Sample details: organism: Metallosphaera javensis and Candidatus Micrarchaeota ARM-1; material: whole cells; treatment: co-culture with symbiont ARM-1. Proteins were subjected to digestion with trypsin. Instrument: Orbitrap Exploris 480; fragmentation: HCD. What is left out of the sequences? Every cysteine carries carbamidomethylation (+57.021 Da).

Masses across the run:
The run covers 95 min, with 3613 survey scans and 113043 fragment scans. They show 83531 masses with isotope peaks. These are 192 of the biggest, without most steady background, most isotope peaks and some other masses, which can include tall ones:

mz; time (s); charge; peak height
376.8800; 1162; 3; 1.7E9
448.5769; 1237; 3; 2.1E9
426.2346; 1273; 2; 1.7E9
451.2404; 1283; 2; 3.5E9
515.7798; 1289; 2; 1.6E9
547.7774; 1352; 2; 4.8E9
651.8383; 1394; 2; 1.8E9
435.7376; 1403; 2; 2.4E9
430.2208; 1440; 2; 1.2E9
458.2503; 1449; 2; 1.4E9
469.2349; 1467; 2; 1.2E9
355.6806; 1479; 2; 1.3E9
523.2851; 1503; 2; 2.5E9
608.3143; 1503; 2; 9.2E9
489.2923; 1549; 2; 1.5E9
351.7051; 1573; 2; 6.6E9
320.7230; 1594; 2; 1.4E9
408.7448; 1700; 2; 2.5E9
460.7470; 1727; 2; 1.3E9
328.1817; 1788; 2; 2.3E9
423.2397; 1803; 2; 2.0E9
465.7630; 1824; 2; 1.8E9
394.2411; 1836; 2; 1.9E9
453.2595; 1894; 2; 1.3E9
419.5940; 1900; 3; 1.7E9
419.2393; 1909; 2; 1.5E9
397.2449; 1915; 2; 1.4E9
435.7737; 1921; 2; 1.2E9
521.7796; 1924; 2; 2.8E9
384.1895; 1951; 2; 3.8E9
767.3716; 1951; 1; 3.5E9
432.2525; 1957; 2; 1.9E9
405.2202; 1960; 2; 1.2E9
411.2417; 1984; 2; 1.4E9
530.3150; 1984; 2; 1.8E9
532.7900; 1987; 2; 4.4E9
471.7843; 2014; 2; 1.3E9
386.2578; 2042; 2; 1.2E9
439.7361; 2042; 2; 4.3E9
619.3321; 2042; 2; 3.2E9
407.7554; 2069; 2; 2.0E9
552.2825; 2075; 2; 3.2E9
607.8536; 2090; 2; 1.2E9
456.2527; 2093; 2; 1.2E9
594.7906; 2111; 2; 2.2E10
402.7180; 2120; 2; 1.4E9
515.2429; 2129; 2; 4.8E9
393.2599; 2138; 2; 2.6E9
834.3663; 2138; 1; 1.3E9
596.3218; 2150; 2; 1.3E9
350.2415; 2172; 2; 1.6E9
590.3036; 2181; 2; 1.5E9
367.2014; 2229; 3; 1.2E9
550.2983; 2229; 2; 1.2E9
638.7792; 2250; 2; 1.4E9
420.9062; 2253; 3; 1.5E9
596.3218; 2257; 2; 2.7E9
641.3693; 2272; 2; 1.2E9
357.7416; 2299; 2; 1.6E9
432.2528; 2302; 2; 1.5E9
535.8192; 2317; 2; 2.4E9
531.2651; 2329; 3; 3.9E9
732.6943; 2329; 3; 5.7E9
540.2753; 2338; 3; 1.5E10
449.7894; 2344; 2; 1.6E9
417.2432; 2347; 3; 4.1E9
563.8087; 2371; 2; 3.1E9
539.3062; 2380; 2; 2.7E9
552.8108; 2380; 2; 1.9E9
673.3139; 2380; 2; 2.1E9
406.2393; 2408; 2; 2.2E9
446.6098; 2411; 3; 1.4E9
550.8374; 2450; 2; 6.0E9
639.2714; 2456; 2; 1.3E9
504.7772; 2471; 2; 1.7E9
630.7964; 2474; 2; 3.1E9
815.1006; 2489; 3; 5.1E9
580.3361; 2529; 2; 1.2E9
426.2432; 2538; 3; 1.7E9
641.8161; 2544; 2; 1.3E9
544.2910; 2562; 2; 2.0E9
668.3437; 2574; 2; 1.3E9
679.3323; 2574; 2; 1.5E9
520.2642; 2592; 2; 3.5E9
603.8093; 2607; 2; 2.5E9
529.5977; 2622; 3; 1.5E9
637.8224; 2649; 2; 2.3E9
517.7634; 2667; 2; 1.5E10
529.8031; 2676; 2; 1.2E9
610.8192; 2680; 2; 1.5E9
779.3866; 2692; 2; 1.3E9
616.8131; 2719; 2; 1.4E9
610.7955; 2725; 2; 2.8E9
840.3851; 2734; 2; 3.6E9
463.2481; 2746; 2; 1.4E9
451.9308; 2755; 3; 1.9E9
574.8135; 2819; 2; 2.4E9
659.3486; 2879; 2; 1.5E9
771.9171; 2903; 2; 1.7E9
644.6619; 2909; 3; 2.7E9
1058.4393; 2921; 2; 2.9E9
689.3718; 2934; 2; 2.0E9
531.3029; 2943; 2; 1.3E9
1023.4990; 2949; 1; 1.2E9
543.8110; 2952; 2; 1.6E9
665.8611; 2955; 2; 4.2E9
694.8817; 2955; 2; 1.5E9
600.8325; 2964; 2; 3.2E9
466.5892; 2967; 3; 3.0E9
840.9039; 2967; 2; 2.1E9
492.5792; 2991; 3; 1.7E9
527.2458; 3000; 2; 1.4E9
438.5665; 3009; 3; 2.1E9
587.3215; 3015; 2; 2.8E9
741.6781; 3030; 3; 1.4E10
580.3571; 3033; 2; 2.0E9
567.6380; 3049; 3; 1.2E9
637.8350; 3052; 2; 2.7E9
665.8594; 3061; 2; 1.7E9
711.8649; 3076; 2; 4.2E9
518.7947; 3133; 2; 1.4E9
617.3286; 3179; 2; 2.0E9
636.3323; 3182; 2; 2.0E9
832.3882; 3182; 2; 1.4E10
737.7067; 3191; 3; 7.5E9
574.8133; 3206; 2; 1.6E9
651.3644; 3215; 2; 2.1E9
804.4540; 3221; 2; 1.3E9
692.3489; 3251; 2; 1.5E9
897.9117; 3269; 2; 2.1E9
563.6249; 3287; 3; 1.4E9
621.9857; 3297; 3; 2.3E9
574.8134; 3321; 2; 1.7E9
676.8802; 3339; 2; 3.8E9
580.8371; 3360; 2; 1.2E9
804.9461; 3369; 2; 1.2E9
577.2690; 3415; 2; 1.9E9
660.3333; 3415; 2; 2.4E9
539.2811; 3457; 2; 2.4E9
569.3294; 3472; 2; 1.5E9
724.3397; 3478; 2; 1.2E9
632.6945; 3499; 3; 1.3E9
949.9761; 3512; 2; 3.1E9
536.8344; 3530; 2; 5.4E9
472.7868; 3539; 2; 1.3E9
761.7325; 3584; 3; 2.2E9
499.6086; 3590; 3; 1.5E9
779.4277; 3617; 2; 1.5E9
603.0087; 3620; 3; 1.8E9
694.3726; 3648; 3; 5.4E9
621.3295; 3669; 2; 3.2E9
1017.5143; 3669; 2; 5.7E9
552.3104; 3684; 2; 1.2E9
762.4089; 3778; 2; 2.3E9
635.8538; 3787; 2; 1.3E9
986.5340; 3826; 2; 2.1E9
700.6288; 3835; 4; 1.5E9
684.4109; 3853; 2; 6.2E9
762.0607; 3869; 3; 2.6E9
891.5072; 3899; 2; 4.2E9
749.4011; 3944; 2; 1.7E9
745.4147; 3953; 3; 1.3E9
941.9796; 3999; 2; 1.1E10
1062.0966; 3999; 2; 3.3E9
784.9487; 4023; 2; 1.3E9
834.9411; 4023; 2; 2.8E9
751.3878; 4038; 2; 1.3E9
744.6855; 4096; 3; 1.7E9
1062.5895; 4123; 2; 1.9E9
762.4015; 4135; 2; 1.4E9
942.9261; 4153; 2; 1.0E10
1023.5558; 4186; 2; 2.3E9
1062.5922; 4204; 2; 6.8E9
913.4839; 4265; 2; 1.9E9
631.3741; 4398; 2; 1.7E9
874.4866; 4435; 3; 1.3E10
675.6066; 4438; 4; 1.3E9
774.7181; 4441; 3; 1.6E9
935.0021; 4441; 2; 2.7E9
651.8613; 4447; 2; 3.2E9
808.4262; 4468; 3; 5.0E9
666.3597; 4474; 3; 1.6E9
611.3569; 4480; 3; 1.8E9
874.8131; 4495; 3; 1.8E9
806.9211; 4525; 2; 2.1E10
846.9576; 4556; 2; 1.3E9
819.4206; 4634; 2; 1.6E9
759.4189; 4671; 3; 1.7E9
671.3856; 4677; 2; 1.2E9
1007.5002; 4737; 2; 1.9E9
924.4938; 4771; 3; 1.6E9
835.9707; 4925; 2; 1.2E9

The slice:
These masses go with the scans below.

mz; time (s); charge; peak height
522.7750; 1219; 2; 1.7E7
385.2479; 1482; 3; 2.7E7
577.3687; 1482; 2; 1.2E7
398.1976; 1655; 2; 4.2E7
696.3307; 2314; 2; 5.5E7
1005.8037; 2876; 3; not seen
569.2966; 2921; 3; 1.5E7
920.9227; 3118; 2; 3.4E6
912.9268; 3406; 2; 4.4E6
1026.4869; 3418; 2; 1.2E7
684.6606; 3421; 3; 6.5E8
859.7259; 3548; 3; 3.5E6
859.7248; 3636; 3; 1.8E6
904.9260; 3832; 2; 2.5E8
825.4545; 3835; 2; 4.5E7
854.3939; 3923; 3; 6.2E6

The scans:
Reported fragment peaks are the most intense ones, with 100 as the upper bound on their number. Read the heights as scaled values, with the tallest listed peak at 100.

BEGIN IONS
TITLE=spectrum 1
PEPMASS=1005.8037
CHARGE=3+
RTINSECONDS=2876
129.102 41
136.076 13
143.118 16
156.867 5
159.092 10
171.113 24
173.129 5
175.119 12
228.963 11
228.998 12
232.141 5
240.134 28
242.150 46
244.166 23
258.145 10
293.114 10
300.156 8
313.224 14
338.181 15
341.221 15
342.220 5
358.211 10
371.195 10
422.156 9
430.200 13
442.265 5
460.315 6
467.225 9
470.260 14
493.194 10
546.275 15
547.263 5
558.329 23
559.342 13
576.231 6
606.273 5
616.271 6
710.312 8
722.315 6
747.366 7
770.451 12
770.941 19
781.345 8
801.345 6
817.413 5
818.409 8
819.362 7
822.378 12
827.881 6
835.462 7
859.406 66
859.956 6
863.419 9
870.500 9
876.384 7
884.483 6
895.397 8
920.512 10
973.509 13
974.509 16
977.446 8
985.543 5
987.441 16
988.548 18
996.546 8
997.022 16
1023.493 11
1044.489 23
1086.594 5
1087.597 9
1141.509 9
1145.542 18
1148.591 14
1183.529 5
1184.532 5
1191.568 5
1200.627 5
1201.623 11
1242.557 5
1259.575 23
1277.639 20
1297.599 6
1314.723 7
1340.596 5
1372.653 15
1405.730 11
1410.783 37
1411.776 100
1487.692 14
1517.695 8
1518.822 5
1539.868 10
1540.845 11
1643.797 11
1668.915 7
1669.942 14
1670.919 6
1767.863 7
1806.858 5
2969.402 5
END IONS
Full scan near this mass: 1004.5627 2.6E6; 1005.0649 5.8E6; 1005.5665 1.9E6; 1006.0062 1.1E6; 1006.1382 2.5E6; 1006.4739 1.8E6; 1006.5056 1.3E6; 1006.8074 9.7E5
Candidate: SLHENEANKWYGVDLNTGQPTDNWAR - 0.99
Explained peaks:
y1: 175.119
y4: 546.275
y7: 859.406
y7++: 430.200
y9: 1044.489
y10: 1145.542
y11: 1259.575
y13: 1487.692
y15: 1643.797
y16: 1806.858
b3: 338.181
b4: 467.225
b6: 710.312
b7: 781.345
b8: 895.397
b9: 1023.493
b11: 1372.653
b14++: 822.378
y11-NH3: 1242.557
b10-H2O: 1191.568
b17-H2O++: 977.446
a2: 173.129
imm(Y): 136.076
imm(W): 159.092

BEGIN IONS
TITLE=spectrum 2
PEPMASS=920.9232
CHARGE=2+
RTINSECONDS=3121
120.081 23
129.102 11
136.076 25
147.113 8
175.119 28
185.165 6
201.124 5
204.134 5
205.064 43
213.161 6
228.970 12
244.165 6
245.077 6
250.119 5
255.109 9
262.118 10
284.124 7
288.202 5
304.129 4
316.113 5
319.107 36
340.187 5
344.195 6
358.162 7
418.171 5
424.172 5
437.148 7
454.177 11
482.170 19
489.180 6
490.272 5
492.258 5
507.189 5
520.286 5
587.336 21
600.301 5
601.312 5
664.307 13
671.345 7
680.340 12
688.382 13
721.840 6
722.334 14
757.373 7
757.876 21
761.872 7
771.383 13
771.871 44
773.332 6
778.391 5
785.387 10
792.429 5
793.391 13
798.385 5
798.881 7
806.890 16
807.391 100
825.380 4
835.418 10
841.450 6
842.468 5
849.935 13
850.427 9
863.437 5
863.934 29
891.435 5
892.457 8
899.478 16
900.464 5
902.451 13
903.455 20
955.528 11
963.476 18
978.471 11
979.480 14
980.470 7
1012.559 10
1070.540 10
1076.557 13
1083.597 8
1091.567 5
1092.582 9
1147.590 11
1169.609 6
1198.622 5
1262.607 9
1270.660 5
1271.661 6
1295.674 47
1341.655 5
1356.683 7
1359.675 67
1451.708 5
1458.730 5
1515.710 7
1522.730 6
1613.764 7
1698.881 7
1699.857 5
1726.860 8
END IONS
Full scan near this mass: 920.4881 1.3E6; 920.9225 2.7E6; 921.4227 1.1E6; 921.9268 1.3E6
Candidate: M[Oxidation]GNYPDALQM[Oxidation]TPAMLR - 0.99
Explained peaks:
y1: 175.119
y2: 288.202
y5: 587.336
y6: 688.382
y7: 835.418
y8: 963.476
y9: 1076.557
y10: 1147.590
y11: 1262.607
y12: 1359.675
y12++: 680.340
y13: 1522.730
y13++: 761.872
b2: 205.064
b3: 319.107
b4: 482.170
y8-CH4SO: 899.478
y9-CH4SO: 1012.559
y10-CH4SO: 1083.597
y11-CH4SO: 1198.622
y12-CH4SO: 1295.674
y12-H2O: 1341.655
b3-CH4SO: 255.109
b4-CH4SO: 418.171
a4: 454.177
internal-PDA: 284.124
imm(Y): 136.076

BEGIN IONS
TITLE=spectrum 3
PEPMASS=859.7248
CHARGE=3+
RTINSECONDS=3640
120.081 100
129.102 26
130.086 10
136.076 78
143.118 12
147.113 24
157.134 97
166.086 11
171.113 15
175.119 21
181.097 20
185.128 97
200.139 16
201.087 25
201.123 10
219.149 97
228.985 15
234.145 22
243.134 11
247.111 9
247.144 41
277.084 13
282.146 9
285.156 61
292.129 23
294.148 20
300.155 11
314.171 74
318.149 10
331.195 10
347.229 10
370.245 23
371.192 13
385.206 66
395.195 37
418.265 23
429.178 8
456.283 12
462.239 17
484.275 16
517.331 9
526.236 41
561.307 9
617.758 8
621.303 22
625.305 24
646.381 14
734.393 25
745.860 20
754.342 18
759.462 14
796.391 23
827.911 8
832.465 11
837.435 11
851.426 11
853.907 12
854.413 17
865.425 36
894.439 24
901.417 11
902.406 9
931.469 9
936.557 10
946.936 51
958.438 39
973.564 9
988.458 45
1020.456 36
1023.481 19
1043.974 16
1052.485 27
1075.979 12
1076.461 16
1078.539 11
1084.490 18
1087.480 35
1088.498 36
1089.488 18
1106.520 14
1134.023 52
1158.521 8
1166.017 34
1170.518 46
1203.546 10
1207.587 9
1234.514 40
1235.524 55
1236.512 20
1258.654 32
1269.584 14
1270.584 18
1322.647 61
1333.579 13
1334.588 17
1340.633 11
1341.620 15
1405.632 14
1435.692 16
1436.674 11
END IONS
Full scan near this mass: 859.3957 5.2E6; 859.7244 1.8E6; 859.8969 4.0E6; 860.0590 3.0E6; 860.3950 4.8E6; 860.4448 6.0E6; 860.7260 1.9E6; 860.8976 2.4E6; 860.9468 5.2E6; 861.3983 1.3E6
Candidate: FVYQM[Oxidation]GEDRPMENVMLSEVMR - 0.99
Explained peaks:
y1: 175.119
y5: 621.303
y6: 734.393
y7: 865.425
y9: 1078.539
y10: 1207.587
y13++: 796.391
y14++: 853.907
y16++: 946.936
y17++: 1020.456
y18++: 1084.490
y19++: 1166.017
b2: 247.144
y17-CH4SO++: 988.458
y18-CH4SO++: 1052.485
y18-NH3++: 1075.979
y19-CH4SO++: 1134.023
a2: 219.149
imm(F): 120.081
imm(Y): 136.076
y14++ M+1: 854.413
Another precursor seems to contribute: ALEAVM[Oxidation]EGFEVMTM[Oxidation]K (2+), giving y1 147.113, b2 185.128, y2 294.148, b3 314.171, b4 385.206, y3 395.195, b5 484.275, y4 526.236, y5 625.305, y7 901.417, y8 958.438, y9 1087.480, y10 1234.514, y11 1333.579

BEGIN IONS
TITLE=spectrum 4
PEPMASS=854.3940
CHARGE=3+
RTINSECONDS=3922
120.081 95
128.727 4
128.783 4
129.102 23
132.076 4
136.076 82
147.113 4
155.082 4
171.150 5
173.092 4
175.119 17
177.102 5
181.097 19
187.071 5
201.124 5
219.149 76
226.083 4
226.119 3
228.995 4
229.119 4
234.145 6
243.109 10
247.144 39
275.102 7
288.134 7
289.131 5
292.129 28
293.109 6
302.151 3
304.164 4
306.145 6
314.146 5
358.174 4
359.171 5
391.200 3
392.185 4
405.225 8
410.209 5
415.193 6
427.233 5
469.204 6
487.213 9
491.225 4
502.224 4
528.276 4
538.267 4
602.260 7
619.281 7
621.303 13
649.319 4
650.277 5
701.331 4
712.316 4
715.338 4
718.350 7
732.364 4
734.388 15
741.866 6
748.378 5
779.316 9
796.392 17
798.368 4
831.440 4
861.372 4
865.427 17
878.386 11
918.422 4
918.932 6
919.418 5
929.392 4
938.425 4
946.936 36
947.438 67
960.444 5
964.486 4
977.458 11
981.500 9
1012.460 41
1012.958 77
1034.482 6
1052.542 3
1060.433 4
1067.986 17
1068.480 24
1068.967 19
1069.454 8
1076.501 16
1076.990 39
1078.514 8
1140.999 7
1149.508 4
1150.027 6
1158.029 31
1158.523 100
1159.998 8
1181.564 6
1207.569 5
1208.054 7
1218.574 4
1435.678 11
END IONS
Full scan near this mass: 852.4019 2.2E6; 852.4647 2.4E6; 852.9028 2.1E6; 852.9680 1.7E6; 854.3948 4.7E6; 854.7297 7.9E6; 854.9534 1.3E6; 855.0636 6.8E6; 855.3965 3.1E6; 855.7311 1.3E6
Compared with scan 3, the neutral mass is about 15.99 Da lighter. Shared peaks include that scan's b2, y1, y5, y6, y7, y10, y13++ and y16++. Moved by the same mass, divided by the ion's charge: that scan's y17++ to 1012.460, y18++ to 1076.501, y19++ to 1158.029.
Candidate: FVYQMGEDRPMENVMLSEVMR - 0.99
Explained peaks:
y1: 175.119
y3: 405.225
y5: 621.303
y6: 734.388
y7: 865.427
y8: 964.486
y10: 1207.569
y12: 1435.678
y12++: 718.350
y13++: 796.392
y15++: 918.422
y16++: 946.936
y17++: 1012.460
y18++: 1076.501
y19++: 1158.029
b2: 247.144
b3: 410.209
b4: 538.267
y2-NH3: 289.131
y5-H2O++: 302.151
y16-NH3++: 938.425
y18-NH3++: 1067.986
y19-NH3++: 1149.508
a2: 219.149
internal-GE: 187.071
internal-LS: 201.124
internal-EV: 229.119
internal-YQ: 292.129
internal-VYQ: 391.200
imm(F): 120.081
imm(Y): 136.076
y16++ M+1: 947.438
y17++ M+1: 1012.958
y18-NH3++ M+1: 1068.480

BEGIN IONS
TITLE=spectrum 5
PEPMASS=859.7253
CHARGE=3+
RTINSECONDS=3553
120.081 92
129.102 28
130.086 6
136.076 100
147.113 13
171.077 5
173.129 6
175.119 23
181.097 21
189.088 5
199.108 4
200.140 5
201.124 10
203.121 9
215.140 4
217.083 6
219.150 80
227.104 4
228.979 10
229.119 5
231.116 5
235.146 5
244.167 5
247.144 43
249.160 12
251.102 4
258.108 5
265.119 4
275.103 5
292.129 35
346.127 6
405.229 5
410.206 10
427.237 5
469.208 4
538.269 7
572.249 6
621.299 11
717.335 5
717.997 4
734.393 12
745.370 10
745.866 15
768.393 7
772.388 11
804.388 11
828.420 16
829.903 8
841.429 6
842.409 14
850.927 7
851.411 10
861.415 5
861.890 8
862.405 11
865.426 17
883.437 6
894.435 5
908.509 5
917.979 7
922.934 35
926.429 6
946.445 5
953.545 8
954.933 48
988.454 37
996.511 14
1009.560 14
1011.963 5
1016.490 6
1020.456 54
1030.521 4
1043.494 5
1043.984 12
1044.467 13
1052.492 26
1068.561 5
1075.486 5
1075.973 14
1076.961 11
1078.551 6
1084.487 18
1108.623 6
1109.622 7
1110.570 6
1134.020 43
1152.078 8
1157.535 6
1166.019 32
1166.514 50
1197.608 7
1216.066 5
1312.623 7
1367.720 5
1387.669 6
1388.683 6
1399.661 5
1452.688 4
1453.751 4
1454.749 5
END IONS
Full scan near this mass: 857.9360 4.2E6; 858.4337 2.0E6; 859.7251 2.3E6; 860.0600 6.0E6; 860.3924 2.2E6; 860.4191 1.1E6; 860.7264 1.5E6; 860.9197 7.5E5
The same precursor as scan 3. A modification may sit on another residue here, which would move the fragments between the two sites. Shared peaks include that scan's y1, y5, y6, y7, y9, y17++, y18++ and y19++.
Candidate: FVYQMGEDRPM[Oxidation]ENVMLSEVMR - 0.98
Explained peaks:
y1: 175.119
y3: 405.229
y3++: 203.121
y5: 621.299
y6: 734.393
y7: 865.426
y9: 1078.551
y13++: 804.388
y14++: 861.890
y15++: 926.429
y16++: 954.933
y17++: 1020.456
y18++: 1084.487
y19++: 1166.019
b2: 247.144
b3: 410.206
b4: 538.269
y12-CH4SO: 1387.669
y12-H2O++: 717.335
y13-CH4SO++: 772.388
y14-CH4SO++: 829.903
y16-CH4SO++: 922.934
y17-CH4SO++: 988.454
y18-CH4SO++: 1052.492
y18-H2O++: 1075.486
y18-NH3++: 1075.973
y19-CH4SO++: 1134.020
a2: 219.150
internal-LS-CO: 173.129
internal-SE-CO: 189.088
internal-LS: 201.124
internal-SE: 217.083
internal-EV: 229.119
internal-VM: 231.116
internal-YQ: 292.129
imm(F): 120.081
imm(Y): 136.076
y19++ M+1: 1166.514
y12-CH4SO M+1: 1388.683
Another precursor seems to contribute: DYGVHPTLINSDSTSL (2+), giving b5 572.249, b8 883.437, b9 996.511, b12 1312.623

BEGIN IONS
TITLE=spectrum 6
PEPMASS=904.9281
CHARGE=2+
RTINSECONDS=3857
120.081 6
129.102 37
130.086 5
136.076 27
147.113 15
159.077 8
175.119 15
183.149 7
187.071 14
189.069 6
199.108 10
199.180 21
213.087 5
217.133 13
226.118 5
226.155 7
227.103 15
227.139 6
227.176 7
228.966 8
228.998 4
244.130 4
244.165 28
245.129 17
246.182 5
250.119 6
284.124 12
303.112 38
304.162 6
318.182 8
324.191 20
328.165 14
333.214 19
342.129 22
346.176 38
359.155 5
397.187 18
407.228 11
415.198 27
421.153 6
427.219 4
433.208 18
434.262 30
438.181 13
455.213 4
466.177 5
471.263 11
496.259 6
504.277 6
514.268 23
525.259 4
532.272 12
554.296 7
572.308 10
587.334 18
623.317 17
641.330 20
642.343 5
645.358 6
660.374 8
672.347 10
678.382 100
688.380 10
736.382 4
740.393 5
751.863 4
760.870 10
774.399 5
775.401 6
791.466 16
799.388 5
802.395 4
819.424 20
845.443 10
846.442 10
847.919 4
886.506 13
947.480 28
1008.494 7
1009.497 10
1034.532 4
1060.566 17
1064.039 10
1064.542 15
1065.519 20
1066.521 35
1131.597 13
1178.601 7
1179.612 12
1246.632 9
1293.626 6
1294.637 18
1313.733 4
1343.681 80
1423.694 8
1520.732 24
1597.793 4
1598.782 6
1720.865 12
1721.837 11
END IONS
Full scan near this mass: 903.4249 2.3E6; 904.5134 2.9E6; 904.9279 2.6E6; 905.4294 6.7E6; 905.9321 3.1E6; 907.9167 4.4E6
Relative to scan 2, this peptide measures about 31.99 Da lighter. Recurring here: that scan's y1, y5 and y6.
Candidate: MGNYPDALQMTPAMLR - 0.99
Explained peaks:
y1: 175.119
y5: 587.334
y6: 688.380
y7: 819.424
y8: 947.480
y9: 1060.566
y10: 1131.597
y11: 1246.632
y12: 1343.681
y12++: 672.347
b2: 189.069
b3: 303.112
b4: 466.177
y7-NH3: 802.395
a4: 438.181
internal-PDA: 284.124
imm(Y): 136.076
Another precursor seems to contribute: DATPEDLGYAELVEER (2+), giving b2 187.071, y2 304.162, y4 532.272, y5 645.358, y6 774.399, y7 845.443, y8 1008.494, y9 1065.519, y10 1178.601, y11 1293.626

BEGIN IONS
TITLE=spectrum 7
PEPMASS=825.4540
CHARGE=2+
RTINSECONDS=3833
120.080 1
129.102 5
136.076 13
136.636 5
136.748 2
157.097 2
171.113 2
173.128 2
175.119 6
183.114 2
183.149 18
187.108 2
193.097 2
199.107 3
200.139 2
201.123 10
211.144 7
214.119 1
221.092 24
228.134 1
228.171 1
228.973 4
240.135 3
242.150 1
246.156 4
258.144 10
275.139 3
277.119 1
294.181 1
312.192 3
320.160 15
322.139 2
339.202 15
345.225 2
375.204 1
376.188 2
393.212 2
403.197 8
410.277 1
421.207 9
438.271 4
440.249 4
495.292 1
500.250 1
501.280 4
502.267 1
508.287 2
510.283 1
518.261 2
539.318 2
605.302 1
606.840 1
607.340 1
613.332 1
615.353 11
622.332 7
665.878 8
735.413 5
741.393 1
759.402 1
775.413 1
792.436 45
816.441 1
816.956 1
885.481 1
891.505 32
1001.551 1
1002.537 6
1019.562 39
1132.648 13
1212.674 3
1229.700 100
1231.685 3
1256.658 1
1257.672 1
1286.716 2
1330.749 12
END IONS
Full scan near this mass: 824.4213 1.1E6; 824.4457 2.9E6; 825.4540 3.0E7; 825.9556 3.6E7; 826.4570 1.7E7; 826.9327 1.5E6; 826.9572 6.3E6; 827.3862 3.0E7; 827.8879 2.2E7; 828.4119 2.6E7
Candidate: YGVTPIQVGLNYVAR - 0.99
Explained peaks:
y1: 175.119
y2: 246.156
y3: 345.225
y4: 508.287
y5: 622.332
y6: 735.413
y7: 792.436
y8: 891.505
y9: 1019.562
y9++: 510.283
y10: 1132.648
y11: 1229.700
y11++: 615.353
y12: 1330.749
y12++: 665.878
b2: 221.092
b3: 320.160
b4: 421.207
b5: 518.261
b7: 759.402
y5-NH3: 605.302
y7-NH3: 775.413
y9-NH3: 1002.537
y11-NH3: 1212.674
y11-NH3++: 606.840
b4-H2O: 403.197
b5-H2O: 500.250
b6-H2O: 613.332
b7-H2O: 741.393
a2: 193.097
a4: 393.212
precursor-H2O++: 816.441
internal-GV-CO: 129.102
internal-GV: 157.097
internal-GL: 171.113
internal-VT-CO: 173.128
internal-VT-H2O: 183.114
internal-PI-CO: 183.149
internal-TP: 199.107
internal-QV-CO: 200.139
internal-VT: 201.123
internal-PI: 211.144
internal-QV: 228.134
internal-GVT-H2O: 240.135
internal-IQ: 242.150
internal-GVT: 258.144
internal-TPI-H2O: 294.181
internal-TPI: 312.192
internal-PIQ: 339.202
internal-PIQV: 438.271
internal-TPIQ: 440.249
internal-PIQVG: 495.292
imm(Y): 136.076
y11-NH3++ M+1: 607.340

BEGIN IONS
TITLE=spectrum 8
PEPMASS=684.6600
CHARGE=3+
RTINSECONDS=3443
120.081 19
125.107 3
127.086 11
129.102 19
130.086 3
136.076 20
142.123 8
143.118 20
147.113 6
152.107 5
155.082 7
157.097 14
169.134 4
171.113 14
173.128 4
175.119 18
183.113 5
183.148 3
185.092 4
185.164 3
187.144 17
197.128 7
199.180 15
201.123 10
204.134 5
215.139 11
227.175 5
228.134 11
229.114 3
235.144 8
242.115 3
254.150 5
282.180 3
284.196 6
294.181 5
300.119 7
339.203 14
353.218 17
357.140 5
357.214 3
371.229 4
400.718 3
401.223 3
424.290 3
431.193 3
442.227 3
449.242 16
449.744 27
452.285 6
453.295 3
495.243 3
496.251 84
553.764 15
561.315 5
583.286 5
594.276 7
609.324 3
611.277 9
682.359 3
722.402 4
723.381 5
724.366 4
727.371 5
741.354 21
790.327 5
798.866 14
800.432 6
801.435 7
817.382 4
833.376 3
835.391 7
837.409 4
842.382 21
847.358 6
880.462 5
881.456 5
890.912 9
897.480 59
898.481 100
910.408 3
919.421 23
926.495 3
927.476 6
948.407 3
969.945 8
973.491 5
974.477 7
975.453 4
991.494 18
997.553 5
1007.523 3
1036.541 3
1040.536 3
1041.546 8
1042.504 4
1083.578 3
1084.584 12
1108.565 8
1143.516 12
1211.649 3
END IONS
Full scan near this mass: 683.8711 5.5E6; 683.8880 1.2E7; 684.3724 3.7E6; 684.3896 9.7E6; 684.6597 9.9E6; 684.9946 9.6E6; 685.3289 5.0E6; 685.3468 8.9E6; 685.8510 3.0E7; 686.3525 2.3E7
Candidate: LTGPSDLFDDPAFDETRR - 0.99
Explained peaks:
y1: 175.119
y4: 561.315
y8: 991.494
y8++: 496.251
y9++: 553.764
y10++: 611.277
y12++: 741.354
y13++: 798.866
y14++: 842.382
y15++: 890.912
y15+++: 594.276
y16++: 919.421
y17++: 969.945
b2: 215.139
y8-H2O: 973.491
y8-NH3: 974.477
y14-H2O++: 833.376
y16-H2O++: 910.408
b2-H2O: 197.128
b3-H2O: 254.150
a2: 187.144
internal-GPS: 242.115
internal-PSD: 300.119
internal-GPSD: 357.140
internal-DPAF: 431.193
imm(F): 120.081
Another precursor seems to contribute: GVAVNGFILYEGK (2+), giving y1 147.113, b2 157.097, y2 204.134, b3 228.134, y5 609.324, y8 926.495, y9 1040.536

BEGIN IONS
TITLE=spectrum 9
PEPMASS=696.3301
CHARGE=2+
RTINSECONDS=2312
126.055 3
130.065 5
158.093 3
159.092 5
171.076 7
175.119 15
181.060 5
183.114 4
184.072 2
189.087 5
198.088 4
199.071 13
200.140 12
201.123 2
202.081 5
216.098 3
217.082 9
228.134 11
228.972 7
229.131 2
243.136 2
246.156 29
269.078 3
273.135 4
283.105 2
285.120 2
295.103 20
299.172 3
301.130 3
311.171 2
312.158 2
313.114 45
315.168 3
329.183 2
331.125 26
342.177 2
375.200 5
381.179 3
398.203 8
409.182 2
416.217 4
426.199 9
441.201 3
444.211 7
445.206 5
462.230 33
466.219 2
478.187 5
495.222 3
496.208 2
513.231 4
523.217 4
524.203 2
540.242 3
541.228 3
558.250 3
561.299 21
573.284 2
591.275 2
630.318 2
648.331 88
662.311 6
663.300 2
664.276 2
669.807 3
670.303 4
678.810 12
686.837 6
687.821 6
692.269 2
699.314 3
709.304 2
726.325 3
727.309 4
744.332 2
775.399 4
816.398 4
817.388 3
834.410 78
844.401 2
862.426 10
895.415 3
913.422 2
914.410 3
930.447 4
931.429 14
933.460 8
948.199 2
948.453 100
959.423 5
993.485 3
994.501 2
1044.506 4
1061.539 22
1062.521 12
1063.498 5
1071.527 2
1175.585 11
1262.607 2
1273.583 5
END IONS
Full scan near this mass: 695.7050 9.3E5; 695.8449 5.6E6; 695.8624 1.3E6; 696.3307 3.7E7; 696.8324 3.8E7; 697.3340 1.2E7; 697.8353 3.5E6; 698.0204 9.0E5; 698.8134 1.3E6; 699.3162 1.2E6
Candidate: ESNLNWSVSEAR - 0.99
Explained peaks:
y1: 175.119
y2: 246.156
y3: 375.200
y4: 462.230
y5: 561.299
y6: 648.331
y7: 834.410
y8: 948.453
y9: 1061.539
y10: 1175.585
y11: 1262.607
b2: 217.082
b3: 331.125
b4: 444.211
b5: 558.250
b6: 744.332
y1-NH3: 158.093
y2-NH3: 229.131
y4-NH3: 445.206
y6-H2O: 630.318
y7-H2O: 816.398
y7-NH3: 817.388
y8-NH3: 931.429
y8-NH3++: 466.219
y9-NH3: 1044.506
b2-H2O: 199.071
b3-H2O: 313.114
b4-H2O: 426.199
b5-H2O: 540.242
b5-NH3: 541.228
b6-H2O: 726.325
b6-NH3: 727.309
a2: 189.087
a4: 416.217
precursor-NH3++: 687.821
internal-SN-H2O: 184.072
internal-NL-CO: 200.140
internal-SN: 202.081
internal-NL: 228.134
internal-NW-CO: 273.135
internal-NW: 301.130
internal-SNL: 315.168
internal-NLN: 342.177
imm(W): 159.092
Another precursor seems to contribute: QSLEASLAETEGR (2+), giving b2 216.098, b3 329.183, y5 591.275, y6 662.311, y7 775.399, y8 862.426, y9 933.460

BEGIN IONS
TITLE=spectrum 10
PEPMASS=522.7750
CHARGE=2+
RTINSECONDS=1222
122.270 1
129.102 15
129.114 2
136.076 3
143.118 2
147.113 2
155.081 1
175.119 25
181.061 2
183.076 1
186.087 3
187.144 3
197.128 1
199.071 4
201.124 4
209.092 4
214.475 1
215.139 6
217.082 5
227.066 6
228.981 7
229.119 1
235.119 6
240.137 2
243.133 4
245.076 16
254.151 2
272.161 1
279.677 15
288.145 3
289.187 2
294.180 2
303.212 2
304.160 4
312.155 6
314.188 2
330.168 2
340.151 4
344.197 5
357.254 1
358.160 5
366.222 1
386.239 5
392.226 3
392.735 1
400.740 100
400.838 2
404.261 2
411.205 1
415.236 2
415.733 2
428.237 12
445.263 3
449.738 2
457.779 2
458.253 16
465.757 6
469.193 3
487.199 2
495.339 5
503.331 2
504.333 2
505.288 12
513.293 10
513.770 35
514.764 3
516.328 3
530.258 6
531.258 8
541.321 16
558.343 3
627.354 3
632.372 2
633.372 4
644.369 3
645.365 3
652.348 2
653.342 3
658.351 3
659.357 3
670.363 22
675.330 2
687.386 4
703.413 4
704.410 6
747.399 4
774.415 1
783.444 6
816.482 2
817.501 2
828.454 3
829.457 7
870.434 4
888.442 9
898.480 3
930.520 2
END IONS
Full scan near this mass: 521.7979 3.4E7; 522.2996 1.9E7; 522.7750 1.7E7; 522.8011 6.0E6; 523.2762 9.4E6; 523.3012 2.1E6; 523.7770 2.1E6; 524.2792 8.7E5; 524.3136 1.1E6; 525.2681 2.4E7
Candidate: EDIEINRR - 0.99
Explained peaks:
y1: 175.119
y3: 445.263
y4: 558.343
y4++: 279.677
y5: 687.386
y5++: 344.197
y6++: 400.740
y7++: 458.253
b2: 245.076
b3: 358.160
b4: 487.199
b7: 870.434
y2-NH3: 314.188
y3-NH3: 428.237
y4-NH3: 541.321
y5-NH3: 670.363
y6-NH3: 783.444
y6-NH3++: 392.226
y7-NH3: 898.480
y7-NH3++: 449.738
b2-H2O: 227.066
b3-H2O: 340.151
b4-H2O: 469.193
a2: 217.082
a3: 330.168
precursor-H2O++: 513.770
internal-DI-CO: 201.124
internal-IE-CO: 215.139
internal-DI: 229.119
internal-IE: 243.133
imm(R): 129.114

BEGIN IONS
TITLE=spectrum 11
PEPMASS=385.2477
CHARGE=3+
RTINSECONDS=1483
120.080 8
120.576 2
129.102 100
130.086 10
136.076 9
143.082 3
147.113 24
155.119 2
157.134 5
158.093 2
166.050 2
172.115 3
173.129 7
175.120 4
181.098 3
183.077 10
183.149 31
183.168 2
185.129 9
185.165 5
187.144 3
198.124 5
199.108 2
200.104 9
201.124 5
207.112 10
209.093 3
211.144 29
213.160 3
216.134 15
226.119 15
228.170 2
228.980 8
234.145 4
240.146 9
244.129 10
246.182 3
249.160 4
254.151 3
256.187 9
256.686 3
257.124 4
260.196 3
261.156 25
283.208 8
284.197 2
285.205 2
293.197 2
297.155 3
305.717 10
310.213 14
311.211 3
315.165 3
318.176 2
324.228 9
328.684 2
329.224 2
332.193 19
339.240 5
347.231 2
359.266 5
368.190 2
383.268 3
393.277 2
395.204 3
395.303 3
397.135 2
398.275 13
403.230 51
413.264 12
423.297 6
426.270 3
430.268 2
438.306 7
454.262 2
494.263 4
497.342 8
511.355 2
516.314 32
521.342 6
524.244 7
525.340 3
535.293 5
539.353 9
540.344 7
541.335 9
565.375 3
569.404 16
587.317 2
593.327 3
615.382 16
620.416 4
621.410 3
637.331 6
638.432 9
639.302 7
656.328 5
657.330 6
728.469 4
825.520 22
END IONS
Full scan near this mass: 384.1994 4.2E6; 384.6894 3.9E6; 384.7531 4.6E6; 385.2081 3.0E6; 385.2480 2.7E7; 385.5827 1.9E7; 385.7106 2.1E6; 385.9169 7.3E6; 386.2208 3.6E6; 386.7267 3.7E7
Candidate: ISKPIVIAANK - 0.99
Explained peaks:
y1: 147.113
y2: 261.156
y3: 332.193
y4: 403.230
y5: 516.314
y6: 615.382
y7: 728.469
y8: 825.520
y8++: 413.264
b2: 201.124
b3: 329.224
b4: 426.270
b5: 539.353
b6: 638.432
y1-H2O: 129.102
y1-NH3: 130.086
y2-NH3: 244.129
y3-NH3: 315.165
b3-H2O: 311.211
b5-H2O: 521.342
b6-H2O: 620.416
a2: 173.129
a4: 398.275
internal-AAN: 257.124
internal-VIA: 284.197
internal-PIV: 310.213
internal-KPI: 339.240
internal-PIVI: 423.297
internal-KPIV: 438.306
internal-PIVIAA: 565.375

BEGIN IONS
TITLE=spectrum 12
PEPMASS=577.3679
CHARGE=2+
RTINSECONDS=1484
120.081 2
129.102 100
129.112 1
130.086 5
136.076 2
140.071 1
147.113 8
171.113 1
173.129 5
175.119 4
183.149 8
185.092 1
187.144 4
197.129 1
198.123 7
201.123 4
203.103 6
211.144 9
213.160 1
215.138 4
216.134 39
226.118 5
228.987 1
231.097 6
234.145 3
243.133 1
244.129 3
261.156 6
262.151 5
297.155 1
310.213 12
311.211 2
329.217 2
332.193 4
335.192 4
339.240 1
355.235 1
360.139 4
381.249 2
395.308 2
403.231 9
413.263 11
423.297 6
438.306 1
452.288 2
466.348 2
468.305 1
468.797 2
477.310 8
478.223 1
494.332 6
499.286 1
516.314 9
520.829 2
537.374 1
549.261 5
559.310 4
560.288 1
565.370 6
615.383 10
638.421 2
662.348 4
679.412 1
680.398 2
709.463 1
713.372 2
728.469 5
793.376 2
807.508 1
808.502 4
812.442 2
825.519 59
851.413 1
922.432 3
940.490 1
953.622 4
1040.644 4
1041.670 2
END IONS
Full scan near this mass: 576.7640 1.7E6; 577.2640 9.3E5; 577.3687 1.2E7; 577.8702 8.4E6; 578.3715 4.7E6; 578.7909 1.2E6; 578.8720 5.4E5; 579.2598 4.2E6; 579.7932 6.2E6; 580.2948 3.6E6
Same neutral mass as scan 11, at another charge and at about the same time. The peaks in common include that scan's y2, y3, y4, y5, y6, y7, y8 and y8++.
Candidate: ISKPIVIAANK - 0.99
Explained peaks:
y1: 147.113
y2: 261.156
y3: 332.193
y4: 403.231
y5: 516.314
y6: 615.383
y7: 728.469
y8: 825.519
y8++: 413.263
y9: 953.622
y9++: 477.310
y10: 1040.644
y10++: 520.829
b2: 201.123
b3: 329.217
b6: 638.421
y1-H2O: 129.102
y1-NH3: 130.086
y2-NH3: 244.129
y5-NH3: 499.286
y8-NH3: 808.502
y9-NH3++: 468.797
b3-H2O: 311.211
a2: 173.129
internal-PIV: 310.213
internal-KPI: 339.240
internal-VIAA: 355.235
internal-PIVI: 423.297
internal-KPIV: 438.306
internal-PIVIA: 494.332
internal-PIVIAA: 565.370

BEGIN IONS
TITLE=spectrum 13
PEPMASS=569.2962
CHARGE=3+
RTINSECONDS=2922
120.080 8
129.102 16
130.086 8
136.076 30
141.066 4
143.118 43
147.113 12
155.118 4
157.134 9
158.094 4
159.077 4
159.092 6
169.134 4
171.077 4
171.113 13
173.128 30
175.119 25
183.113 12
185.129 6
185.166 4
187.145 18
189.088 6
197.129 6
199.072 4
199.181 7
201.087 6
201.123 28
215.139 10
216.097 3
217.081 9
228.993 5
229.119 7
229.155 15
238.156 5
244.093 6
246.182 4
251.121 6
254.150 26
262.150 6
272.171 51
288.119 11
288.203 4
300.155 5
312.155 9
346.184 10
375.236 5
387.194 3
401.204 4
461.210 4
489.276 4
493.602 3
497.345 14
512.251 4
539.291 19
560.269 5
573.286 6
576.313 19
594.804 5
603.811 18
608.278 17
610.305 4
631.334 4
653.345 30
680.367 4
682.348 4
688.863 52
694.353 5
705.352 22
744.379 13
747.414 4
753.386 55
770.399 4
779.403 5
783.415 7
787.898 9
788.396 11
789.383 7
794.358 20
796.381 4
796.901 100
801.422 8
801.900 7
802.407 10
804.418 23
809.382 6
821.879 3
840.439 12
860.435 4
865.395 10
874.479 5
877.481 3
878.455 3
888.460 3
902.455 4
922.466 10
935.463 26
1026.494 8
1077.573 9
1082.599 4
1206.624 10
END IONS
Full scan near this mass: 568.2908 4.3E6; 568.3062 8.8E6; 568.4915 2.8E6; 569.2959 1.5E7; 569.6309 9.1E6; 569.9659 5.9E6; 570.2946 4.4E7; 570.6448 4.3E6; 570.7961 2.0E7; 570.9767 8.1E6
Candidate: LSEAVEK[Methyl]MVESNLSR - 0.90
Explained peaks:
y1: 175.119
y2: 262.150
y3: 375.236
y4: 489.276
y5: 576.313
y6: 705.352
y7: 804.418
y8: 935.463
y9: 1077.573
y9++: 539.291
y10: 1206.624
y10++: 603.811
y11++: 653.345
y12++: 688.863
y13++: 753.386
y14++: 796.901
b2: 201.123
b4: 401.204
y1-NH3: 158.094
y10-H2O++: 594.804
y13-H2O++: 744.379
y14-H2O++: 787.898
y14-NH3++: 788.396
b2-H2O: 183.113
b3-H2O: 312.155
a2: 173.128
internal-AV-CO: 143.118
internal-AV: 171.113
internal-SE-CO: 189.088
internal-SE-H2O: 199.072
internal-EA: 201.087
internal-SE: 217.081
internal-VE: 229.119
internal-SEA: 288.119
internal-EAV: 300.155

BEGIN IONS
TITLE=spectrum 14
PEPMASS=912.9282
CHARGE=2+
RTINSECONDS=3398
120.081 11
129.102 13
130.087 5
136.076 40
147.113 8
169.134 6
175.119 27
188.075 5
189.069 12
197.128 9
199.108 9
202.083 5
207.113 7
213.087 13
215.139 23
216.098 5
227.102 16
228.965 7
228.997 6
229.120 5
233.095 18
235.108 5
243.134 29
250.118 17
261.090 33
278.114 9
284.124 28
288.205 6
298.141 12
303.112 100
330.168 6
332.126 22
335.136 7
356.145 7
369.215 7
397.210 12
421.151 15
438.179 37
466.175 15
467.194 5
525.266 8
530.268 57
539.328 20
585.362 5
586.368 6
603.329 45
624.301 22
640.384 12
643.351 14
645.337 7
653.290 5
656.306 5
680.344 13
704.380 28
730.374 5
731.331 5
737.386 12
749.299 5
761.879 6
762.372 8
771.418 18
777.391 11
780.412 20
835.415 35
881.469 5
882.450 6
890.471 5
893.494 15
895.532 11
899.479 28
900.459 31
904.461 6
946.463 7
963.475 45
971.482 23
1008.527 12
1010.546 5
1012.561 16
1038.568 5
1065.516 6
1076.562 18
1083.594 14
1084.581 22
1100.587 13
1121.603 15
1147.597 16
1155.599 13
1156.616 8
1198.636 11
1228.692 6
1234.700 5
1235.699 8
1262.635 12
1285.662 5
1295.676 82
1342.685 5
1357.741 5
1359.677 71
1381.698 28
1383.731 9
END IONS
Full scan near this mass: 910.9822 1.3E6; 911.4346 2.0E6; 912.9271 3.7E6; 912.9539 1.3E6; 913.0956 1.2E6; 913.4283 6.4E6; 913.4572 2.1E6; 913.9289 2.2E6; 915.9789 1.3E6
Relative to scan 2, the neutral mass is about 15.99 Da lighter. The peaks in common include that scan's y7, y8, y9, y10, y11, y12, y12++ and y13++. Shifted by that mass: that scan's b2 to 189.069, b3 to 303.112, b4 to 466.175.
Candidate: MGNYPDALQMTPAM[Oxidation]LR - 0.99
Explained peaks:
y1: 175.119
y2: 288.205
y5: 603.329
y6: 704.380
y7: 835.415
y8: 963.475
y9: 1076.562
y10: 1147.597
y11: 1262.635
y12: 1359.677
y12++: 680.344
y13++: 761.879
b2: 189.069
b3: 303.112
b4: 466.175
b7: 749.299
y5-CH4SO: 539.328
y7-CH4SO: 771.418
y8-CH4SO: 899.479
y8-NH3: 946.463
y9-CH4SO: 1012.561
y9-NH3++: 530.268
y10-CH4SO: 1083.594
y12-CH4SO: 1295.676
a4: 438.179
internal-PDA: 284.124
internal-GNY: 335.136
internal-PDAL: 397.210
internal-PDALQ: 525.266
internal-PDALQM: 656.306
imm(Y): 136.076

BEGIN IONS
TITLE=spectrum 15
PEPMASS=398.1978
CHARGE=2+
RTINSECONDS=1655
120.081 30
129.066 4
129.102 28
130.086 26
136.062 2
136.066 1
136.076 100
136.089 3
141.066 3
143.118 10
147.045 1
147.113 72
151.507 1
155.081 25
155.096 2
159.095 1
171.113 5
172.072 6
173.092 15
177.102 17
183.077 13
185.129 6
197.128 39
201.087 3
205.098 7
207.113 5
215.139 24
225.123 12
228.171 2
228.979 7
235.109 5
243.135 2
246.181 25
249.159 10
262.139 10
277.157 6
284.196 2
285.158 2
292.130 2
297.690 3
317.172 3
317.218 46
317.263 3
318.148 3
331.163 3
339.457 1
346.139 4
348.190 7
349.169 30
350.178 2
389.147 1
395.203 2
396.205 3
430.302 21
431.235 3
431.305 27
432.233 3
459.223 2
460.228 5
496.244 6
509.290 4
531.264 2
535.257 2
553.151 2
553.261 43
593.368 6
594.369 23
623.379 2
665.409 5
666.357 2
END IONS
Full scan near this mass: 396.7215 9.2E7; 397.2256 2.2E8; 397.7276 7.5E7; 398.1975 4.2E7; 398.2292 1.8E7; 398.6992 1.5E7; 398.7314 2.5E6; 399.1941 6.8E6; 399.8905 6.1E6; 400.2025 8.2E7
Candidate: ELGFSDK - 0.99
Explained peaks:
y1: 147.113
y2: 262.139
y3: 349.169
y4: 496.244
y5: 553.261
y6: 666.357
b2: 243.135
y1-H2O: 129.102
y1-NH3: 130.086
y3-H2O: 331.163
y5-H2O: 535.257
b2-H2O: 225.123
a2: 215.139
internal-GFS: 292.130
imm(F): 120.081

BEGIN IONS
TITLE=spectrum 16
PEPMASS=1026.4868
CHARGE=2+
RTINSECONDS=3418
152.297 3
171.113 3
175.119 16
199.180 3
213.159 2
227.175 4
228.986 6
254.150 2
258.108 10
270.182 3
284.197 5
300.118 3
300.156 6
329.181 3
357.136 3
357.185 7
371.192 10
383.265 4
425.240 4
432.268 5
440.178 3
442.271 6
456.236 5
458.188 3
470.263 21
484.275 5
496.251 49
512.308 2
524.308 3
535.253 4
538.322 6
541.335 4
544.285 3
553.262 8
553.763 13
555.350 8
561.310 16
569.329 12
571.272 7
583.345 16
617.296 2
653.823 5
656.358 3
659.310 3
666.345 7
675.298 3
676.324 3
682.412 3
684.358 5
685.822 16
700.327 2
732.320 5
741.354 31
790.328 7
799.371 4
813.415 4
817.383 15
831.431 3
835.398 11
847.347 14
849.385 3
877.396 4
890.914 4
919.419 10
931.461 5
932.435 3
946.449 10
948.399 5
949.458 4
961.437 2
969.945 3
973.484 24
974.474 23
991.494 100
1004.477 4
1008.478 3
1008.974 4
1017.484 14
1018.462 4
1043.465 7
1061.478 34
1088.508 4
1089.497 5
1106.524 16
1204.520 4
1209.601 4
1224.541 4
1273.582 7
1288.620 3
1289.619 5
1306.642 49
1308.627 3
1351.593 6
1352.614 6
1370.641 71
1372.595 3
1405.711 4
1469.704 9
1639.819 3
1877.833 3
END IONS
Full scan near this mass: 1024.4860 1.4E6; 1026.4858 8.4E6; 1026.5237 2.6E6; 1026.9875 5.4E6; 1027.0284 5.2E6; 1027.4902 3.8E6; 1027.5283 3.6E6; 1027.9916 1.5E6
The same neutral mass as scan 8, at another charge and at about the same time. The peaks in common include scan 8's y1, y4, y8, y9++, y12++, y15++, y16++ and y17++.
Candidate: LTGPSDLFDDPAFDETRR - 0.99
Explained peaks:
y1: 175.119
y3: 432.268
y4: 561.310
y8: 991.494
y9: 1106.524
y9++: 553.763
y12++: 741.354
y15++: 890.914
y16++: 919.419
y17++: 969.945
b6: 571.272
b7: 684.358
b8: 831.431
b9: 946.449
b10: 1061.478
y4-NH3: 544.285
y5-NH3: 659.310
y8-H2O: 973.484
y8-NH3: 974.474
y9-H2O: 1088.508
y9-NH3: 1089.497
y10-NH3: 1204.520
y11-NH3: 1351.593
y17-NH3++: 961.437
b3-H2O: 254.150
b6-H2O: 553.262
b7-H2O: 666.345
b8-H2O: 813.415
b10-H2O: 1043.465
a7: 656.358
precursor-H2O++: 1017.484
internal-PSD: 300.118
internal-PSDLFD: 675.298
Another precursor seems to contribute: ILGEAVVPPNYSGNFM[Oxidation]TVK (2+), giving b2 227.175, b3 284.197, b5 484.275, b6 583.345, b7 682.412, y11 1273.582, y12 1370.641, y13 1469.704, y15 1639.819

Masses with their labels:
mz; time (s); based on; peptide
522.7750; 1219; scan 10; EDIEINRR
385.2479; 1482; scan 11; ISKPIVIAANK
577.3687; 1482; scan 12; ISKPIVIAANK
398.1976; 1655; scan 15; ELGFSDK
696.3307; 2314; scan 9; ESNLNWSVSEAR
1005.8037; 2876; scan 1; SLHENEANKWYGVDLNTGQPTDNWAR
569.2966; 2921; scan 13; LSEAVEK[Methyl]MVESNLSR
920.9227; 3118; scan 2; M[Oxidation]GNYPDALQM[Oxidation]TPAMLR
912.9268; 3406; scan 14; MGNYPDALQMTPAM[Oxidation]LR
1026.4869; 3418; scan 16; LTGPSDLFDDPAFDETRR
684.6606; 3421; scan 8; LTGPSDLFDDPAFDETRR
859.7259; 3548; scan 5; FVYQMGEDRPM[Oxidation]ENVMLSEVMR
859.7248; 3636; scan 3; FVYQM[Oxidation]GEDRPMENVMLSEVMR
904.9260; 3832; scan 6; MGNYPDALQMTPAMLR
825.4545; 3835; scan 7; YGVTPIQVGLNYVAR
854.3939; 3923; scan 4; FVYQMGEDRPMENVMLSEVMR